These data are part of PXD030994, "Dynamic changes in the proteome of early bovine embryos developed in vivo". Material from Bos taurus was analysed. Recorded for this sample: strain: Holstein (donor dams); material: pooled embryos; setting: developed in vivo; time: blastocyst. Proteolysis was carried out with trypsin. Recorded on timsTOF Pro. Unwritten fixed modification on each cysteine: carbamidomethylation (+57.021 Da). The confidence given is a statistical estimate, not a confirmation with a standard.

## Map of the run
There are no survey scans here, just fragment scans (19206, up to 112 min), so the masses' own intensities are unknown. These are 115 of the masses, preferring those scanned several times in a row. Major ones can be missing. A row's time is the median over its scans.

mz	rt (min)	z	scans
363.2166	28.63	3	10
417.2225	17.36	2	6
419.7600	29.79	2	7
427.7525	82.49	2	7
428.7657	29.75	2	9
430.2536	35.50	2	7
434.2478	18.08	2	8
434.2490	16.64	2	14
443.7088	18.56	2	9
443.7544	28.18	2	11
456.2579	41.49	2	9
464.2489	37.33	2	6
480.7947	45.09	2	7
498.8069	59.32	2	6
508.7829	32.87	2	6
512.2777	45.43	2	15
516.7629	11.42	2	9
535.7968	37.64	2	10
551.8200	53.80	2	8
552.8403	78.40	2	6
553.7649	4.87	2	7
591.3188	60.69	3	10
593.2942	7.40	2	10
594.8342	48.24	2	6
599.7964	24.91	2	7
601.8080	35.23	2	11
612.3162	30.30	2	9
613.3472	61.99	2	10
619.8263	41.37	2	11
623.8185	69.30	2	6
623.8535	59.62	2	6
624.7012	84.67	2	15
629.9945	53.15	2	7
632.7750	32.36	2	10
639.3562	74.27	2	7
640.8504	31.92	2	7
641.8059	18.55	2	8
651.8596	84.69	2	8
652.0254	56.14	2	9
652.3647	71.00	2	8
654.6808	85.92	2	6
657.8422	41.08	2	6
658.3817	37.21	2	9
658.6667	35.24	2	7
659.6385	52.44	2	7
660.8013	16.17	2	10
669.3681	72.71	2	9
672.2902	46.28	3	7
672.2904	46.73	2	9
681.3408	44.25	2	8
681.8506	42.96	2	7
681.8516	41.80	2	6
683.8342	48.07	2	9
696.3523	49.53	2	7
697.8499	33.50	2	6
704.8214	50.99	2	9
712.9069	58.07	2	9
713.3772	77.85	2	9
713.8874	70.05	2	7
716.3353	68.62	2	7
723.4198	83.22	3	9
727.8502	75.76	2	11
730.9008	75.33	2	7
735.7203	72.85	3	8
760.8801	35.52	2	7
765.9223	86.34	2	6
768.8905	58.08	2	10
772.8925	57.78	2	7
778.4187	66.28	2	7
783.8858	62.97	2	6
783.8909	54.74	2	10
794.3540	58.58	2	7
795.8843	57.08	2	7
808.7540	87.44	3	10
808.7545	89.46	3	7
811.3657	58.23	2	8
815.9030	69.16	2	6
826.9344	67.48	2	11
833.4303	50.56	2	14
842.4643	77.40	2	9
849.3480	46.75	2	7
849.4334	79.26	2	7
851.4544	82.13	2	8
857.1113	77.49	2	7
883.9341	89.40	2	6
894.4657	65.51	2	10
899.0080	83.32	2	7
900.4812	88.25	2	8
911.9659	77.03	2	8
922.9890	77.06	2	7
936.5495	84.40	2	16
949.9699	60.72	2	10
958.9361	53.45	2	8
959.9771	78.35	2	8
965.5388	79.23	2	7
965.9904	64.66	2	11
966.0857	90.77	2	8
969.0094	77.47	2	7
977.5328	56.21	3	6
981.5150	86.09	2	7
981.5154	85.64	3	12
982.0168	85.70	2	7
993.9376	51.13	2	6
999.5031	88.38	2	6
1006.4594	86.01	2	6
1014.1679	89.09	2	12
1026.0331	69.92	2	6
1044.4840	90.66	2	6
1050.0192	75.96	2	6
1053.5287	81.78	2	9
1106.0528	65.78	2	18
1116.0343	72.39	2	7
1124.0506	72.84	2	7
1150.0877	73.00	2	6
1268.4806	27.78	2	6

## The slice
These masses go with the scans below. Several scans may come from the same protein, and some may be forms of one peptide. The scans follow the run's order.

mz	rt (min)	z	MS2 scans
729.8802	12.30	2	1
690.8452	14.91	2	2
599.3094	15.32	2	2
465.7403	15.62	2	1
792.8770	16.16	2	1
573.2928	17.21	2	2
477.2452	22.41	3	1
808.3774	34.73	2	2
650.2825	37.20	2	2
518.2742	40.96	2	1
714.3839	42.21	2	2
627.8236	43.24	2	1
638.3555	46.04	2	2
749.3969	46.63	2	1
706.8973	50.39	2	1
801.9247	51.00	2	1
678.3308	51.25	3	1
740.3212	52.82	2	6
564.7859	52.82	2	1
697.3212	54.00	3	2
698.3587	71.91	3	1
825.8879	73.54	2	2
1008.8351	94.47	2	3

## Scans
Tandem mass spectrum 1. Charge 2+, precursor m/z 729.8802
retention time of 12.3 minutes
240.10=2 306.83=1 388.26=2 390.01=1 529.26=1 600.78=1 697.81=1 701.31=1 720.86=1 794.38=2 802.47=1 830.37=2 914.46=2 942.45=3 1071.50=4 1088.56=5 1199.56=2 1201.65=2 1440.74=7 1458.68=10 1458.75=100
ID: EQLSAERQEQIK
Estimated probability: 90%
Source protein: Structural maintenance of chromosomes protein 3 (SMC3, O97594)
Labelled peaks:
y3 +QIK	388.26
y9	1088.56
y10 +L	1201.65
b5	529.26
b8 +ERQ	942.45
b9 +E	1071.50
b10 +Q	1199.56
b2-H2O	240.10
a8	914.46
precursor	1458.75

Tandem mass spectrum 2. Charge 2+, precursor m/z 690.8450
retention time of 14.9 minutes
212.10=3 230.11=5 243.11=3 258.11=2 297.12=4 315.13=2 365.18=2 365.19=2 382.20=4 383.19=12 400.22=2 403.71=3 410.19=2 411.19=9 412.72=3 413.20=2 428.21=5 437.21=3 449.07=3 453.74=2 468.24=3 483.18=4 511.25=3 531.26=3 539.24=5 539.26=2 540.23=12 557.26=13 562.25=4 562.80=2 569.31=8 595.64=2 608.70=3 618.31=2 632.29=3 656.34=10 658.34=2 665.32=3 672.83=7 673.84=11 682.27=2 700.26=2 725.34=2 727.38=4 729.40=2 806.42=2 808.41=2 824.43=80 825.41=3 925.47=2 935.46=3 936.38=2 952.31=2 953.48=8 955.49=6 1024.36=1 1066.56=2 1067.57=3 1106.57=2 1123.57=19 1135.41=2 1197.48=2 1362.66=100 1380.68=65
ID: QEGLEPASHSGIR
Estimated probability: 99%
Source protein: Hexosyltransferase (B3GNT3, A4IFK5)
Labelled peaks:
y5	569.31
y6 +S	656.34
y7 +A	727.38
y8 +P	824.43
y8++	412.72
y9 +E	953.48
y10 +L	1066.56
y11 +G	1123.57
b2 +QE	258.11
b3 +G	315.13
b4 +L	428.21
b5 +E	557.26
b7 +PA	725.34
y8-H2O	806.42
y8-H2O++	403.71
y9-H2O	935.46
y9-H2O++	468.24
y11-NH3	1106.57
y12-NH3++	618.31
b3-H2O	297.12
b4-NH3	411.19
b5-H2O	539.24
b5-NH3	540.23
a2	230.11
a4	400.22
precursor	1380.68

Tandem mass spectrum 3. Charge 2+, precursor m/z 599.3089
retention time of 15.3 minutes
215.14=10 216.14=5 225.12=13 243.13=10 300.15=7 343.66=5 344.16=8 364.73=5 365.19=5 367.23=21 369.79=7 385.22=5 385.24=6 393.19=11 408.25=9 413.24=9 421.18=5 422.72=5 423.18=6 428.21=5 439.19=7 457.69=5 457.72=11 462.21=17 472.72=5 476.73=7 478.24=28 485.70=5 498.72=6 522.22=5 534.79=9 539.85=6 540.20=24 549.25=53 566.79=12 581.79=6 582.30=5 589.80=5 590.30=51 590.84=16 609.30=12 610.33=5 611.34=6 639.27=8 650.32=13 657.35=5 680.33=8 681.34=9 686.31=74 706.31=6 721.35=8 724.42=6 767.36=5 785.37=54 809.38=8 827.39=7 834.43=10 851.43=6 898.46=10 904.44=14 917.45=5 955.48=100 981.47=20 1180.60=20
ID: EIGIVHSDAEK
Estimated probability: 99%
Source protein: Pinin (PNN, Q3SYT5)
Labelled peaks:
y4	462.21
y5 +S	549.25
y6 +H	686.31
y6++	343.66
y7 +V	785.37
y7++	393.19
y8 +I	898.46
y9 +G	955.48
y9++	478.24
y10++ +I	534.79
b2 +EI	243.13
b3 +G	300.15
b4 +I	413.24
b8	851.43
y7-H2O	767.36
b2-H2O	225.12
b9-H2O	904.44
a2	215.14
a4	385.24
precursor-H2O++	590.30
int. VHSD	439.19

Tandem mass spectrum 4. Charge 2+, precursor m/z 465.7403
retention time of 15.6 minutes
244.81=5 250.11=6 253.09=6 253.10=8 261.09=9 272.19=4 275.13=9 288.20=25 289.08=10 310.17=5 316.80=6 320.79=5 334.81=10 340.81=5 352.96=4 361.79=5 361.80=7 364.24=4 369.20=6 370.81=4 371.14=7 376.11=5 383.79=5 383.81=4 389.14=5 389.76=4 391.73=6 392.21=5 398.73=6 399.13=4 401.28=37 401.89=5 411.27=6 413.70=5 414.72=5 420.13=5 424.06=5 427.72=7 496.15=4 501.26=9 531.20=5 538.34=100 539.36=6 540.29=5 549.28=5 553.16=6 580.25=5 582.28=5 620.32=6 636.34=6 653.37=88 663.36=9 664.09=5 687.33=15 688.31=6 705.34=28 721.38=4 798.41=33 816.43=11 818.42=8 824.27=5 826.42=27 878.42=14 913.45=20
ID: NYDHILR
Estimated probability: 99%
Source protein: Glycine N-methyltransferase (GNMT, A0ABI0P0W8)
Labelled peaks:
y2 +LR	288.20
y3 +I	401.28
y4 +H	538.34
y5 +D	653.37
y6 +Y	816.43
y5-NH3	636.34
y6-H2O	798.41
b2-NH3	261.09
b3-NH3	376.11
a2	250.11
int. DH	253.09

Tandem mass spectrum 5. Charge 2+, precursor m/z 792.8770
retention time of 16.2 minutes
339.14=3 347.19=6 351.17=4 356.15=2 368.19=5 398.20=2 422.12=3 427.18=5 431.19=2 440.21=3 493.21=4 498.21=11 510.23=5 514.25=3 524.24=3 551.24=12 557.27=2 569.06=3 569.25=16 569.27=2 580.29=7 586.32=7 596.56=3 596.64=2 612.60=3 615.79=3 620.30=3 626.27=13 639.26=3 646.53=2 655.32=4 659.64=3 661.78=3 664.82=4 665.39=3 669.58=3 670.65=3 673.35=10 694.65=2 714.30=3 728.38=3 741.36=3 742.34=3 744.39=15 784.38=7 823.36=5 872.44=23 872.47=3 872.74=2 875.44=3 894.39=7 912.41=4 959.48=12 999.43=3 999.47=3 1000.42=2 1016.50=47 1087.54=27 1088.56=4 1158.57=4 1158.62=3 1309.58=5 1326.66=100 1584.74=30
ID: EEPAAAGSGAASPAAAEK
Estimated probability: 99%
Source protein: Myristoylated alanine-rich C-kinase substrate (MARCKS, P12624)
Labelled peaks:
y3 +AEK	347.19
y6 +PAA	586.32
y7 +S	673.35
y8 +A	744.39
y10 +GA	872.44
y11 +S	959.48
y12 +G	1016.50
y13 +A	1087.54
y14 +A	1158.57
y16 +PA	1326.66
b3 +EEP	356.15
b4 +A	427.18
b5 +A	498.21
b6 +A	569.25
b7 +G	626.27
b11	912.41
b12 +S	999.43
b16	1309.58
y12-NH3	999.47
y16-NH3++	655.32
b6-H2O	551.24
b10-H2O	823.36
b11-H2O	894.39
precursor	1584.74
int. PAAAG	368.19
int. PAAAE	440.21

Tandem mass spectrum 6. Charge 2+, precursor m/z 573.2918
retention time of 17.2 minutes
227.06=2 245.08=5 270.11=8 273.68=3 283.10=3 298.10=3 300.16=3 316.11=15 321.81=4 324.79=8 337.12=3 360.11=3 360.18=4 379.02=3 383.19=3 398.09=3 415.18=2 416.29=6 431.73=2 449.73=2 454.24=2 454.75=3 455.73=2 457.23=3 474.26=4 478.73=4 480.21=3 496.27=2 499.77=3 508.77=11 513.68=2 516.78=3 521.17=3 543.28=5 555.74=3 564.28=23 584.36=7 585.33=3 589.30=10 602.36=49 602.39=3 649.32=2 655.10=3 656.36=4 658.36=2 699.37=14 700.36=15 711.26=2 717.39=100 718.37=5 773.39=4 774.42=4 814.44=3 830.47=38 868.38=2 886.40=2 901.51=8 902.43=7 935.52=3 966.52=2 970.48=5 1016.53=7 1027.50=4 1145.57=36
ID: EDAIDGERLK
Estimated probability: 99%
Source protein: Complement C3 (C3, Q2UVX4)
Labelled peaks:
y3 +RLK	416.29
y5 +GE	602.36
y6 +D	717.39
y7 +I	830.47
y8 +A	901.51
y9 +D	1016.53
y9++	508.77
b2 +ED	245.08
b3 +A	316.11
b8	886.40
y5-H2O	584.36
y5-NH3	585.33
y6-H2O	699.37
y6-NH3	700.36
y9-H2O++	499.77
b2-H2O	227.06
b3-H2O	298.10
b8-H2O	868.38
precursor-H2O++	564.28
precursor	1145.57
int. DAI	300.16
int. DAID	415.18

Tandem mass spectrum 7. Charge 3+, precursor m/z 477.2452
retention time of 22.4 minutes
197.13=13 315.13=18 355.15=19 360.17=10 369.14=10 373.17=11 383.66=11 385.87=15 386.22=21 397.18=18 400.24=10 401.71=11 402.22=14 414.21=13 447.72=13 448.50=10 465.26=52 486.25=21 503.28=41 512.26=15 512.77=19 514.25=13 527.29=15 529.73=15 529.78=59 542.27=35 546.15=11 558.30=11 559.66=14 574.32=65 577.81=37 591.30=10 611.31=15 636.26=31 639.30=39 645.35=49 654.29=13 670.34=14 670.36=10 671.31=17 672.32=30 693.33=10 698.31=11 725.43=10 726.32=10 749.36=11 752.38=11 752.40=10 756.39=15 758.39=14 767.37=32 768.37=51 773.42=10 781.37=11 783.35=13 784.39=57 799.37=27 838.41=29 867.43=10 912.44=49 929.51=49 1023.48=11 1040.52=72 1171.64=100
ID: EELERQAADQIK
Estimated probability: 99%
Source protein: Ezrin (EZR, P31976)
Labelled peaks:
y4	503.28
y5 +A	574.32
y6 +A	645.35
y7 +Q	773.42
y8 +R	929.51
y8++	465.26
y9++ +E	529.78
y10 +L	1171.64
y4-NH3	486.25
y7-NH3	756.39
y10-NH3++	577.81
b6-H2O	767.37
b7-H2O	838.41
int. LERQ	527.29

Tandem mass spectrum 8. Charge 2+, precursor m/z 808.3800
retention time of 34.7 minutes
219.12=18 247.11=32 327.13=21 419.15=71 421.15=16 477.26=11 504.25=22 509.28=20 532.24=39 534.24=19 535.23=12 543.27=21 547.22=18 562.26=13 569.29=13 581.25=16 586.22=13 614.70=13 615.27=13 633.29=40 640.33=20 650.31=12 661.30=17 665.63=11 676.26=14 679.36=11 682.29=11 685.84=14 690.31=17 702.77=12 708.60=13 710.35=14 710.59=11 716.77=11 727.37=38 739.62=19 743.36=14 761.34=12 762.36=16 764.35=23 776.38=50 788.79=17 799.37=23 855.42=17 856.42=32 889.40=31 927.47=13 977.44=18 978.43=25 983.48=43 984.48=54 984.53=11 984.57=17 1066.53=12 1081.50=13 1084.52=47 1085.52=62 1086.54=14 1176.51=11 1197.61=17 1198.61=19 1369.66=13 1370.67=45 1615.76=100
ID: M(+15.99)VGDITGAQSYASTAK
Estimated probability: 99%
Source protein: Uncharacterized protein LOC777594 (LOC777594, Q3ZBV6)
Labelled peaks:
y5	477.26
y6 +Y	640.33
y7 +S	727.37
y8 +Q	855.42
y10 +GA	983.48
y11 +T	1084.52
y12 +I	1197.61
y14 +GD	1369.66
b2 +M(+15.99)V	247.11
b4 +GD	419.15
b5 +I	532.24
b6 +T	633.29
b7 +G	690.31
b8 +A	761.34
b9 +Q	889.40
y11-H2O	1066.53
y11-NH3++	534.24
b6-CH4SO	569.29
b6-H2O	615.27
a2	219.12
a5	504.25
precursor-CH4SO++	776.38
precursor-H2O++	799.37
precursor	1615.76
y12 iso1	1198.61

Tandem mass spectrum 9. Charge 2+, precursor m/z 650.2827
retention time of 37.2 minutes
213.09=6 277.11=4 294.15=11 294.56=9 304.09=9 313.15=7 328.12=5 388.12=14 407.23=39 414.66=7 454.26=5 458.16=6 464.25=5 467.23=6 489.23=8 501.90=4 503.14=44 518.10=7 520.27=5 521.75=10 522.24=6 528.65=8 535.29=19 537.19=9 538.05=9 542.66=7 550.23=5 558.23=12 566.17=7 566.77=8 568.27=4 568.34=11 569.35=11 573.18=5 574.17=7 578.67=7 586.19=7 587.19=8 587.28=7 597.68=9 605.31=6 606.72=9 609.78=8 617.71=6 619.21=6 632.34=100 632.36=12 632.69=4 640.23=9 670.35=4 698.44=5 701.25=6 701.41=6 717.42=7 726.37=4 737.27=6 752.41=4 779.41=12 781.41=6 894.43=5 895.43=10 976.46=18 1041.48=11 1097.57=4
ID: EEM(+15.99)DFPQLM(+15.99)K
Estimated probability: 99%
Source protein: Eukaryotic translation initiation factor 3 subunit D (EIF3D, Q3T122)
Labelled peaks:
y2 +M(+15.99)K	294.15
y3 +L	407.23
y4 +Q	535.29
y5 +P	632.34
y6 +F	779.41
y7 +D	894.43
y8 +M(+15.99)	1041.48
b3-H2O	388.12
b4-H2O	503.14

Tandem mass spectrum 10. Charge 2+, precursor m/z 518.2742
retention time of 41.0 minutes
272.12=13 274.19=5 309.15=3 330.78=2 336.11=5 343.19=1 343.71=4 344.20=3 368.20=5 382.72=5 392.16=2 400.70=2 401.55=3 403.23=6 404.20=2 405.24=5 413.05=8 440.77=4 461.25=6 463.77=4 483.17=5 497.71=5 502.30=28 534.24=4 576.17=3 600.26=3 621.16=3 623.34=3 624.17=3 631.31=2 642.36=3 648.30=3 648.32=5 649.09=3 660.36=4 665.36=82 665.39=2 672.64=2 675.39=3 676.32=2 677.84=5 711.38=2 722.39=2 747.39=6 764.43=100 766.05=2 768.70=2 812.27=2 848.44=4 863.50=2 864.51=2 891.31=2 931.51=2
ID: DGVVYVEVR
Estimated probability: 99%
Source protein: Adenosine deaminase (ADA, P56658)
Labelled peaks:
y2 +VR	274.19
y3 +E	403.23
y4 +V	502.30
y5 +Y	665.36
y6 +V	764.43
y6++	382.72
y7 +V	863.50
b3 +DGV	272.12
y5-NH3	648.32
y6-NH3	747.39
y7 iso1	864.51

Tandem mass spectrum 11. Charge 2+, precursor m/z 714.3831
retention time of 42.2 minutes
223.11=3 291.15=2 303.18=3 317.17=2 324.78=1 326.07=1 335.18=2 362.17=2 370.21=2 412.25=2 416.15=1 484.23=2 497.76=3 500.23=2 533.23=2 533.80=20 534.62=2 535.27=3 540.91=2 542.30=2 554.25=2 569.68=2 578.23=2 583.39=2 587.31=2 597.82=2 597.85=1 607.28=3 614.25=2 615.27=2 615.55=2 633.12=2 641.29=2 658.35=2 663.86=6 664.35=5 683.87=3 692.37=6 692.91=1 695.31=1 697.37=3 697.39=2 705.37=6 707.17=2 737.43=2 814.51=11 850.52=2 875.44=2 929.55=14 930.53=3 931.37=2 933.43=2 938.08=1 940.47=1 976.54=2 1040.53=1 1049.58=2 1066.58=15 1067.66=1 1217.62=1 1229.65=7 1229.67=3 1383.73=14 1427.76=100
ID: TPYHDVNIVTIR
Estimated probability: 99%
Source protein: Isocitrate dehydrogenase [NAD] subunit alpha, mitochondrial (IDH3A, P41563)
Labelled peaks:
y7	814.51
y8 +D	929.55
y9 +H	1066.58
y9++	533.80
y10 +Y	1229.67
y11++ +P	663.86
b3 +TPY	362.17
b5 +HD	614.25
b8 +VNI	940.47
y5-H2O	583.39
y9-NH3	1049.58
b6-H2O	695.31
precursor-H2O++	705.37
precursor	1427.76
int. YHD	416.15

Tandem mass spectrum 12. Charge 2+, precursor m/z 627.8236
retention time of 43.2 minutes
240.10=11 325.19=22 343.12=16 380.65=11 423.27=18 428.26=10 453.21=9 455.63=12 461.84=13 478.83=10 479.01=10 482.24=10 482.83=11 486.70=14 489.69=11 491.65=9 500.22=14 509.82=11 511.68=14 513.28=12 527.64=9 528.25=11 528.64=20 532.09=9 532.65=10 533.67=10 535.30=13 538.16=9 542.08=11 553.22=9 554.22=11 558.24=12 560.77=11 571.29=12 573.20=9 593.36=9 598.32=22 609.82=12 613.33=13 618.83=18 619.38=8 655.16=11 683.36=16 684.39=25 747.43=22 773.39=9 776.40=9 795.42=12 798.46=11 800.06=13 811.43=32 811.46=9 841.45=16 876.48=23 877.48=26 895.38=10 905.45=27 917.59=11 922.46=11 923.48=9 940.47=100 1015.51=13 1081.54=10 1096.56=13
ID: SAGVEQLM(+15.99)YIK
Estimated probability: 90%
Source protein: Family with sequence similarity 50 member A (FAM50A, E1BDX9)
Labelled peaks:
y3 +YIK	423.27
y6 +QLM(+15.99)	811.43
y7 +E	940.47
y9 +GV	1096.56
y5-CH4SO	619.38
y7-CH4SO	876.48
y7-H2O	922.46

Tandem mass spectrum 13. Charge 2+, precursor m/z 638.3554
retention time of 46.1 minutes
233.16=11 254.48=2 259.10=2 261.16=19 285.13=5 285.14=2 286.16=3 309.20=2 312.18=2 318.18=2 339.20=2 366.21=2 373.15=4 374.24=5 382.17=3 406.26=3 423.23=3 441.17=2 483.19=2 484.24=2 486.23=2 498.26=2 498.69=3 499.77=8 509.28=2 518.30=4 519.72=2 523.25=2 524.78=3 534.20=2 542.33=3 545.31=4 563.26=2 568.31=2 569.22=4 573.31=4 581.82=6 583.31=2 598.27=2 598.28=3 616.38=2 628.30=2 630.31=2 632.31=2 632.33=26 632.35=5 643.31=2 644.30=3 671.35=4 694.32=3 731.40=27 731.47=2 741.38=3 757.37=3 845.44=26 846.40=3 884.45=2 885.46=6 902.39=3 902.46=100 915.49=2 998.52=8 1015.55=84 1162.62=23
ID: IFIGNVNNSGLK
Estimated probability: 99%
Source protein: Lactadherin (MFGE8, Q95114)
Labelled peaks:
y5	518.30
y6 +N	632.33
y7 +V	731.40
y7++	366.21
y8 +N	845.44
y8++	423.23
y9 +G	902.46
y10 +I	1015.55
y11 +F	1162.62
y11++	581.82
b2 +IF	261.16
b3 +I	374.24
b5 +GN	545.31
y9-H2O	884.45
y10-NH3++	499.77
y11-NH3++	573.31
b7-NH3	741.38
b10-H2O	998.52
a2	233.16
int. NSG	259.10
int. FIG	318.18
int. NNSG	373.15

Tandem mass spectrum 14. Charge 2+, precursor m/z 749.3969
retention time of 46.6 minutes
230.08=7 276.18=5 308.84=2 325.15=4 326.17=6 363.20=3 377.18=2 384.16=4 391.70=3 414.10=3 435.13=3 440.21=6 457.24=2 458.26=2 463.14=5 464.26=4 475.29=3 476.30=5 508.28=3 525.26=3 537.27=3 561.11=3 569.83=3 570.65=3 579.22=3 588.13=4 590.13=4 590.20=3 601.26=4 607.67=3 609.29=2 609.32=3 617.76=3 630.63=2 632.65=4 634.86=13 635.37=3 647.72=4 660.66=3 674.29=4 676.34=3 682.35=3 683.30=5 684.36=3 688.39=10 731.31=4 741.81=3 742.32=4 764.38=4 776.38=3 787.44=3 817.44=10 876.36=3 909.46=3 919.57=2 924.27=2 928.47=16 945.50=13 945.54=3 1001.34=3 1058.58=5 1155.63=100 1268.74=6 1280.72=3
ID: DNLPLQENVTVQK
Estimated probability: 99%
Source protein: Kinesin-like protein (KIF2C, A0AAF6DLX8)
Labelled peaks:
y4	475.29
y6 +NV	688.39
y7 +E	817.44
y8 +Q	945.50
y9 +L	1058.58
y10 +P	1155.63
y11 +L	1268.74
y11++	634.86
b2 +DN	230.08
b4 +LP	440.21
y4-NH3	458.26
y8-NH3	928.47
y8-H2O++	464.26
b3-H2O	325.15

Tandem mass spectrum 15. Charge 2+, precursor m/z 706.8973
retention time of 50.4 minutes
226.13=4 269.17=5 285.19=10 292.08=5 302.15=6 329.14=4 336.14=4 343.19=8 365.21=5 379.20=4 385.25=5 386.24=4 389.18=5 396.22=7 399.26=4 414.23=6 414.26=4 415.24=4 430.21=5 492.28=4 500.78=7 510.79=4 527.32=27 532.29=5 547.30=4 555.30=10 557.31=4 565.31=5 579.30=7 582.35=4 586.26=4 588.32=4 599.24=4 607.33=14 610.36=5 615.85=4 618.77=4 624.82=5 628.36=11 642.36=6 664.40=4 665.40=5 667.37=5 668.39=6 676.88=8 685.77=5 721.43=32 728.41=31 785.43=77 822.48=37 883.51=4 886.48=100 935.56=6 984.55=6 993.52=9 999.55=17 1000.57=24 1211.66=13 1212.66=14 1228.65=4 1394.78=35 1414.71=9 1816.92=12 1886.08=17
ID: LATQLTGPVM(+15.99)PIR
Estimated probability: 99%
Source protein: Large ribosomal subunit protein eL13 (RPL13, Q56JZ1)
Labelled peaks:
y3 +PIR	385.25
y4 +M(+15.99)	532.29
y6 +PV	728.41
y7 +G	785.43
y8 +T	886.48
y9 +L	999.55
y11 +TQ	1228.65
b4	414.23
b5 +L	527.32
b6 +T	628.36
y7-CH4SO	721.43
y8-CH4SO	822.48
y9-CH4SO	935.56
y10-H2O++	555.30
b4-H2O	396.22
b6-H2O	610.36
b7-H2O	667.37
int. TQL	343.19

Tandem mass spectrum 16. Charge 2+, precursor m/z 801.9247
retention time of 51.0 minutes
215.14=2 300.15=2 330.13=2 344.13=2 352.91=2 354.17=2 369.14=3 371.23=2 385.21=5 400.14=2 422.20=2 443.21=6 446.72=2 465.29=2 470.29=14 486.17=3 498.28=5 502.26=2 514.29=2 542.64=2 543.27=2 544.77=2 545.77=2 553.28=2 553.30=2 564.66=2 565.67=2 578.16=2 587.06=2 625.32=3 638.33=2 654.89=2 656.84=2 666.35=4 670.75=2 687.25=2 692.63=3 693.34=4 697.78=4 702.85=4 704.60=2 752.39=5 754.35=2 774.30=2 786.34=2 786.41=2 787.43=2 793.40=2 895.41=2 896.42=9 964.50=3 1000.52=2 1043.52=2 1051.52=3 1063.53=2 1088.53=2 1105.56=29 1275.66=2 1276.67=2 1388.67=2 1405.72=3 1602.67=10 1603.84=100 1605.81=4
ID: VVEGLPINDFSREK
Estimated probability: 99%
Source protein: Malate dehydrogenase, cytoplasmic (MDH1, Q3T145)
Labelled peaks:
y5	666.35
y7 +ND	895.41
y9 +PI	1105.56
y9++	553.28
y11 +GL	1275.66
y11++	638.33
y12++ +E	702.85
y13++ +V	752.39
b4	385.21
b5 +L	498.28
y4-NH3	502.26
y9-NH3	1088.53
y9-NH3++	544.77
a5	470.29
precursor-NH3++	793.40
int. EGL	300.15
y11 iso1	1276.67

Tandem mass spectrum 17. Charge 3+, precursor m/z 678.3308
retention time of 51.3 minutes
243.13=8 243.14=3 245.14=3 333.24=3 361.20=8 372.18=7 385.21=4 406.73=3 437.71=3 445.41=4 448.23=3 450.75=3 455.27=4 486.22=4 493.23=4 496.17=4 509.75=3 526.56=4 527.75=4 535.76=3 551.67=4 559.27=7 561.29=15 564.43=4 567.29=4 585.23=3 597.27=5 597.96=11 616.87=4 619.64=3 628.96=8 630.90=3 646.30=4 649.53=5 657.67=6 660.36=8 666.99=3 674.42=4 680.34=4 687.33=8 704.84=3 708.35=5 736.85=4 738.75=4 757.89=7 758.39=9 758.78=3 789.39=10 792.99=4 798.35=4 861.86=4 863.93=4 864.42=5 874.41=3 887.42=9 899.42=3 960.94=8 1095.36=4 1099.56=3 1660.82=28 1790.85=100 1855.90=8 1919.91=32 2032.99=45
ID: LEEM(+15.99)VNRLDQEVAEVDK
Estimated probability: 99%
Source protein: Tumor susceptibility 101 (TSG101, A0AAA9SNC1)
Labelled peaks:
y3 +VDK	361.20
y5 +AE	561.29
y6 +V	660.36
y7 +E	789.39
y12++	708.35
y13++ +V	757.89
y15 +EM(+15.99)	1790.85
y16 +E	1919.91
b2 +LE	243.13
b3 +E	372.18
b11++	687.33
b12++ +V	736.85
y15-NH3++	887.42
y16-CH4SO	1855.90
precursor	2032.99
int. LDQE	486.22
y13++ iso1	758.39

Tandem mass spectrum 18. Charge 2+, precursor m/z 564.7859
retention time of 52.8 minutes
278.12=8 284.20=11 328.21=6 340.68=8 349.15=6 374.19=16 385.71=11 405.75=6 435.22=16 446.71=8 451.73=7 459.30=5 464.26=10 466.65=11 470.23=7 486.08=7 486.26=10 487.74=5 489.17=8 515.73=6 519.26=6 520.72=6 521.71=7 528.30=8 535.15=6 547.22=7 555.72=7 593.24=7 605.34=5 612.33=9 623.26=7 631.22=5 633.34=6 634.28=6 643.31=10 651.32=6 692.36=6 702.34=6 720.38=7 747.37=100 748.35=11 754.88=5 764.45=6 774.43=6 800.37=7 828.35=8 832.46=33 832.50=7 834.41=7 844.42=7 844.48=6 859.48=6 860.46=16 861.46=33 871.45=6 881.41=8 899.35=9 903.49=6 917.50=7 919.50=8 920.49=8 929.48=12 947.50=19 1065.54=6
ID: LDRTFNISY
Estimated probability: 99%
Source protein: NADH dehydrogenase [ubiquinone] 1 beta subcomplex subunit 4 (NDUFB4, P48305)
Labelled peaks:
y5	643.31
b4	486.26
b5 +F	633.34
b6 +N	747.37
b6++	374.19
b7 +I	860.46
b8 +S	947.50
b8-H2O	929.48
a5	605.34
a7	832.46
a8	919.50
int. RTFN	519.26

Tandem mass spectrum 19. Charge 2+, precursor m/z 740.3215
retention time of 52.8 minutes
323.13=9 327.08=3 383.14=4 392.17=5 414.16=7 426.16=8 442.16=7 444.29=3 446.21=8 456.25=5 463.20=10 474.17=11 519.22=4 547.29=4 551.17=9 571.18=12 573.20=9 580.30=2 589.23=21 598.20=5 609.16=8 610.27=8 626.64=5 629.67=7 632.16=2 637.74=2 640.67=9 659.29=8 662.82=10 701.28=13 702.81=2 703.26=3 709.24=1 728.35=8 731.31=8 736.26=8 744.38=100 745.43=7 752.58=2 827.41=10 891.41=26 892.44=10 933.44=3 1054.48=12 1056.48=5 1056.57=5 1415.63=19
ID: FDYYM(+15.99)PAIAGCR
Estimated probability: 90%
Source protein: Adenosine deaminase (ADA, P56658)
Labelled peaks:
y3 +GCR	392.17
y4 +A	463.20
y7 +PAI	744.38
y8 +M(+15.99)	891.41
y8++	446.21
y9 +Y	1054.48
b3 +FDY	426.16
b4 +Y	589.23
b5 +M(+15.99)	736.26
y8-CH4SO	827.41
y9-NH3++	519.22
precursor-H2O++	731.31
int. DYY	442.16
int. YYM(+15.99)	474.17

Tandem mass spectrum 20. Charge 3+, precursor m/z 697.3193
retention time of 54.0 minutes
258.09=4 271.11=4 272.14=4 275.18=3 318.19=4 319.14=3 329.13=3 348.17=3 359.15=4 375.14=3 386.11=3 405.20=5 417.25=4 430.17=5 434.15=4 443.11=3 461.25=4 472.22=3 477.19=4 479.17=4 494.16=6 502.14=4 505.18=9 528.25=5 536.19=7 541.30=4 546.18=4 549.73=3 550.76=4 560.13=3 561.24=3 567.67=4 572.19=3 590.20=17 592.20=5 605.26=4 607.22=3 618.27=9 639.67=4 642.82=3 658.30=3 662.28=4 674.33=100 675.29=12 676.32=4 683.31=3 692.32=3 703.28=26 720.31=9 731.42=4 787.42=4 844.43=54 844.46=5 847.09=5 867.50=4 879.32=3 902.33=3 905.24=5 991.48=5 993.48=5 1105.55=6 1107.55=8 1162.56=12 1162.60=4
ID: unknown
A peptide near this m/z would explain some peaks: ACGNFGIPCELR, charge 2, m/z 697.32; its peaks: y5 674.33, b7 720.31, y7 844.43, y9 1105.55, y10 1162.56

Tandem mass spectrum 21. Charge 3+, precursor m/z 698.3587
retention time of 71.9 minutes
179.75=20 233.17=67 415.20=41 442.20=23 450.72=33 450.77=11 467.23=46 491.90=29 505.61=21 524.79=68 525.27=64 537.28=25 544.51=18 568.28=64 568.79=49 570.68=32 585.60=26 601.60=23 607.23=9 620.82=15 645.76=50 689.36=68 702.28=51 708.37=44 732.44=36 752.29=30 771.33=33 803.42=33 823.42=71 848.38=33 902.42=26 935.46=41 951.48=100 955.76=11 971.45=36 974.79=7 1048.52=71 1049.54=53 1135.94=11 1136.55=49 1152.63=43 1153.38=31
ID: unidentified

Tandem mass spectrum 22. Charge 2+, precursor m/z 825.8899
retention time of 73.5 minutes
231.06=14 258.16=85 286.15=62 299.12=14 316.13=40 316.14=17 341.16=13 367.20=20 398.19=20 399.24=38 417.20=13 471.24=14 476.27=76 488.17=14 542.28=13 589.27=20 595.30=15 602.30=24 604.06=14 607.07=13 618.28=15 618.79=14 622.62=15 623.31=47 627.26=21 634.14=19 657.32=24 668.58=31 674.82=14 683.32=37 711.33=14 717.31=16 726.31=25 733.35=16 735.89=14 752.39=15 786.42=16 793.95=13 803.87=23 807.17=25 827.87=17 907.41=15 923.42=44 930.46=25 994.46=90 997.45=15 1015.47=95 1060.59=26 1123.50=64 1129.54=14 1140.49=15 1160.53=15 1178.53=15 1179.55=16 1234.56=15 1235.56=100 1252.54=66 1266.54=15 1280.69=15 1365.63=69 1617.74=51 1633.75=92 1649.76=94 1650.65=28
ID: WVIEEANWM(+15.99)TLDK
Estimated probability: 99%
Source protein: Glycine N-methyltransferase (GNMT, A0ABI0P0W8)
Labelled peaks:
y4	476.27
y5 +M(+15.99)	623.31
y7 +NW	923.42
y8 +A	994.46
y9 +E	1123.50
y10 +E	1252.54
y11 +I	1365.63
y11++	683.32
b2 +WV	286.15
b3 +I	399.24
b5 +EE	657.32
y8-CH4SO	930.46
y11-NH3++	674.82
a2	258.16
int. VIEE	471.24
Likely interfering peptide: EWVGYDDAISFGYK, charge 2, m/z 825.38; its peaks: b2 316.13, y3 367.20, y9 1015.47, y10 1178.53, y11 1235.56

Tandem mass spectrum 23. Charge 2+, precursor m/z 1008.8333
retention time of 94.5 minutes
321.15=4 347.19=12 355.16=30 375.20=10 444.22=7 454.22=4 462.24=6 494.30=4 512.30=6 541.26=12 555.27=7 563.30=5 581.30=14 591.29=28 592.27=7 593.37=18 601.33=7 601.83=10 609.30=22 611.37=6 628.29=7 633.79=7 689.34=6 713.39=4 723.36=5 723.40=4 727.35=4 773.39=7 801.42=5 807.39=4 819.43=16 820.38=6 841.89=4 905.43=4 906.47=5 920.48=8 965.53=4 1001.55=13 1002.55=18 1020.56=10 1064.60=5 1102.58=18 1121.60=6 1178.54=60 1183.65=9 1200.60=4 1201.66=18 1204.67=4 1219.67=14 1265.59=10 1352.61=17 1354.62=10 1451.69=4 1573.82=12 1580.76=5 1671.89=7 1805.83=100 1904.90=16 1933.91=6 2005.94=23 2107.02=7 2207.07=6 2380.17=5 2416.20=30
ID: unknown

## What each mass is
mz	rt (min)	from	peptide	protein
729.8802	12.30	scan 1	EQLSAERQEQIK	SMC3
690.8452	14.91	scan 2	QEGLEPASHSGIR	B3GNT3
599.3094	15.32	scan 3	EIGIVHSDAEK	PNN
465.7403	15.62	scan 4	NYDHILR	GNMT
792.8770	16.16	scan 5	EEPAAAGSGAASPAAAEK	MARCKS
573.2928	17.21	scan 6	EDAIDGERLK	C3
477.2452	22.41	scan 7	EELERQAADQIK	EZR
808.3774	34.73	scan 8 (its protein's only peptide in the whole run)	M(+15.99)VGDITGAQSYASTAK	Uncharacterized protein LOC777594 (Q3ZBV6) (rests on one peptide)
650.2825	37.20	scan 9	EEM(+15.99)DFPQLM(+15.99)K	EIF3D
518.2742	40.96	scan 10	DGVVYVEVR	ADA
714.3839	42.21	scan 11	TPYHDVNIVTIR	IDH3A
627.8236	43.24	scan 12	SAGVEQLM(+15.99)YIK	FAM50A
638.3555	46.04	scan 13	IFIGNVNNSGLK	MFGE8
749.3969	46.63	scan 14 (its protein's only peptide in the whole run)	DNLPLQENVTVQK	KIF2C (rests on one peptide)
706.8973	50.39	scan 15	LATQLTGPVM(+15.99)PIR	RPL13
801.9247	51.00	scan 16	VVEGLPINDFSREK	MDH1
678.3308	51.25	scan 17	LEEM(+15.99)VNRLDQEVAEVDK	TSG101
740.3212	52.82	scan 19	FDYYM(+15.99)PAIAGCR	ADA
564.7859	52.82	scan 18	LDRTFNISY	NDUFB4
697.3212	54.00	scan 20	no label	-
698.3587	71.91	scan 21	no label	-
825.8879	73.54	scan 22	WVIEEANWM(+15.99)TLDK	GNMT
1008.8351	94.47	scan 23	no label	-

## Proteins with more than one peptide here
- Scans 4 and 22: 2 peptides of Glycine N-methyltransferase (GNMT, A0ABI0P0W8). These scans cover residues 128-140 and 196-202 of its 312 residues.
- Scans 10 and 19: 2 peptides of Adenosine deaminase (ADA, P56658). These scans cover residues 65-76 and 93-101 of its 363 residues.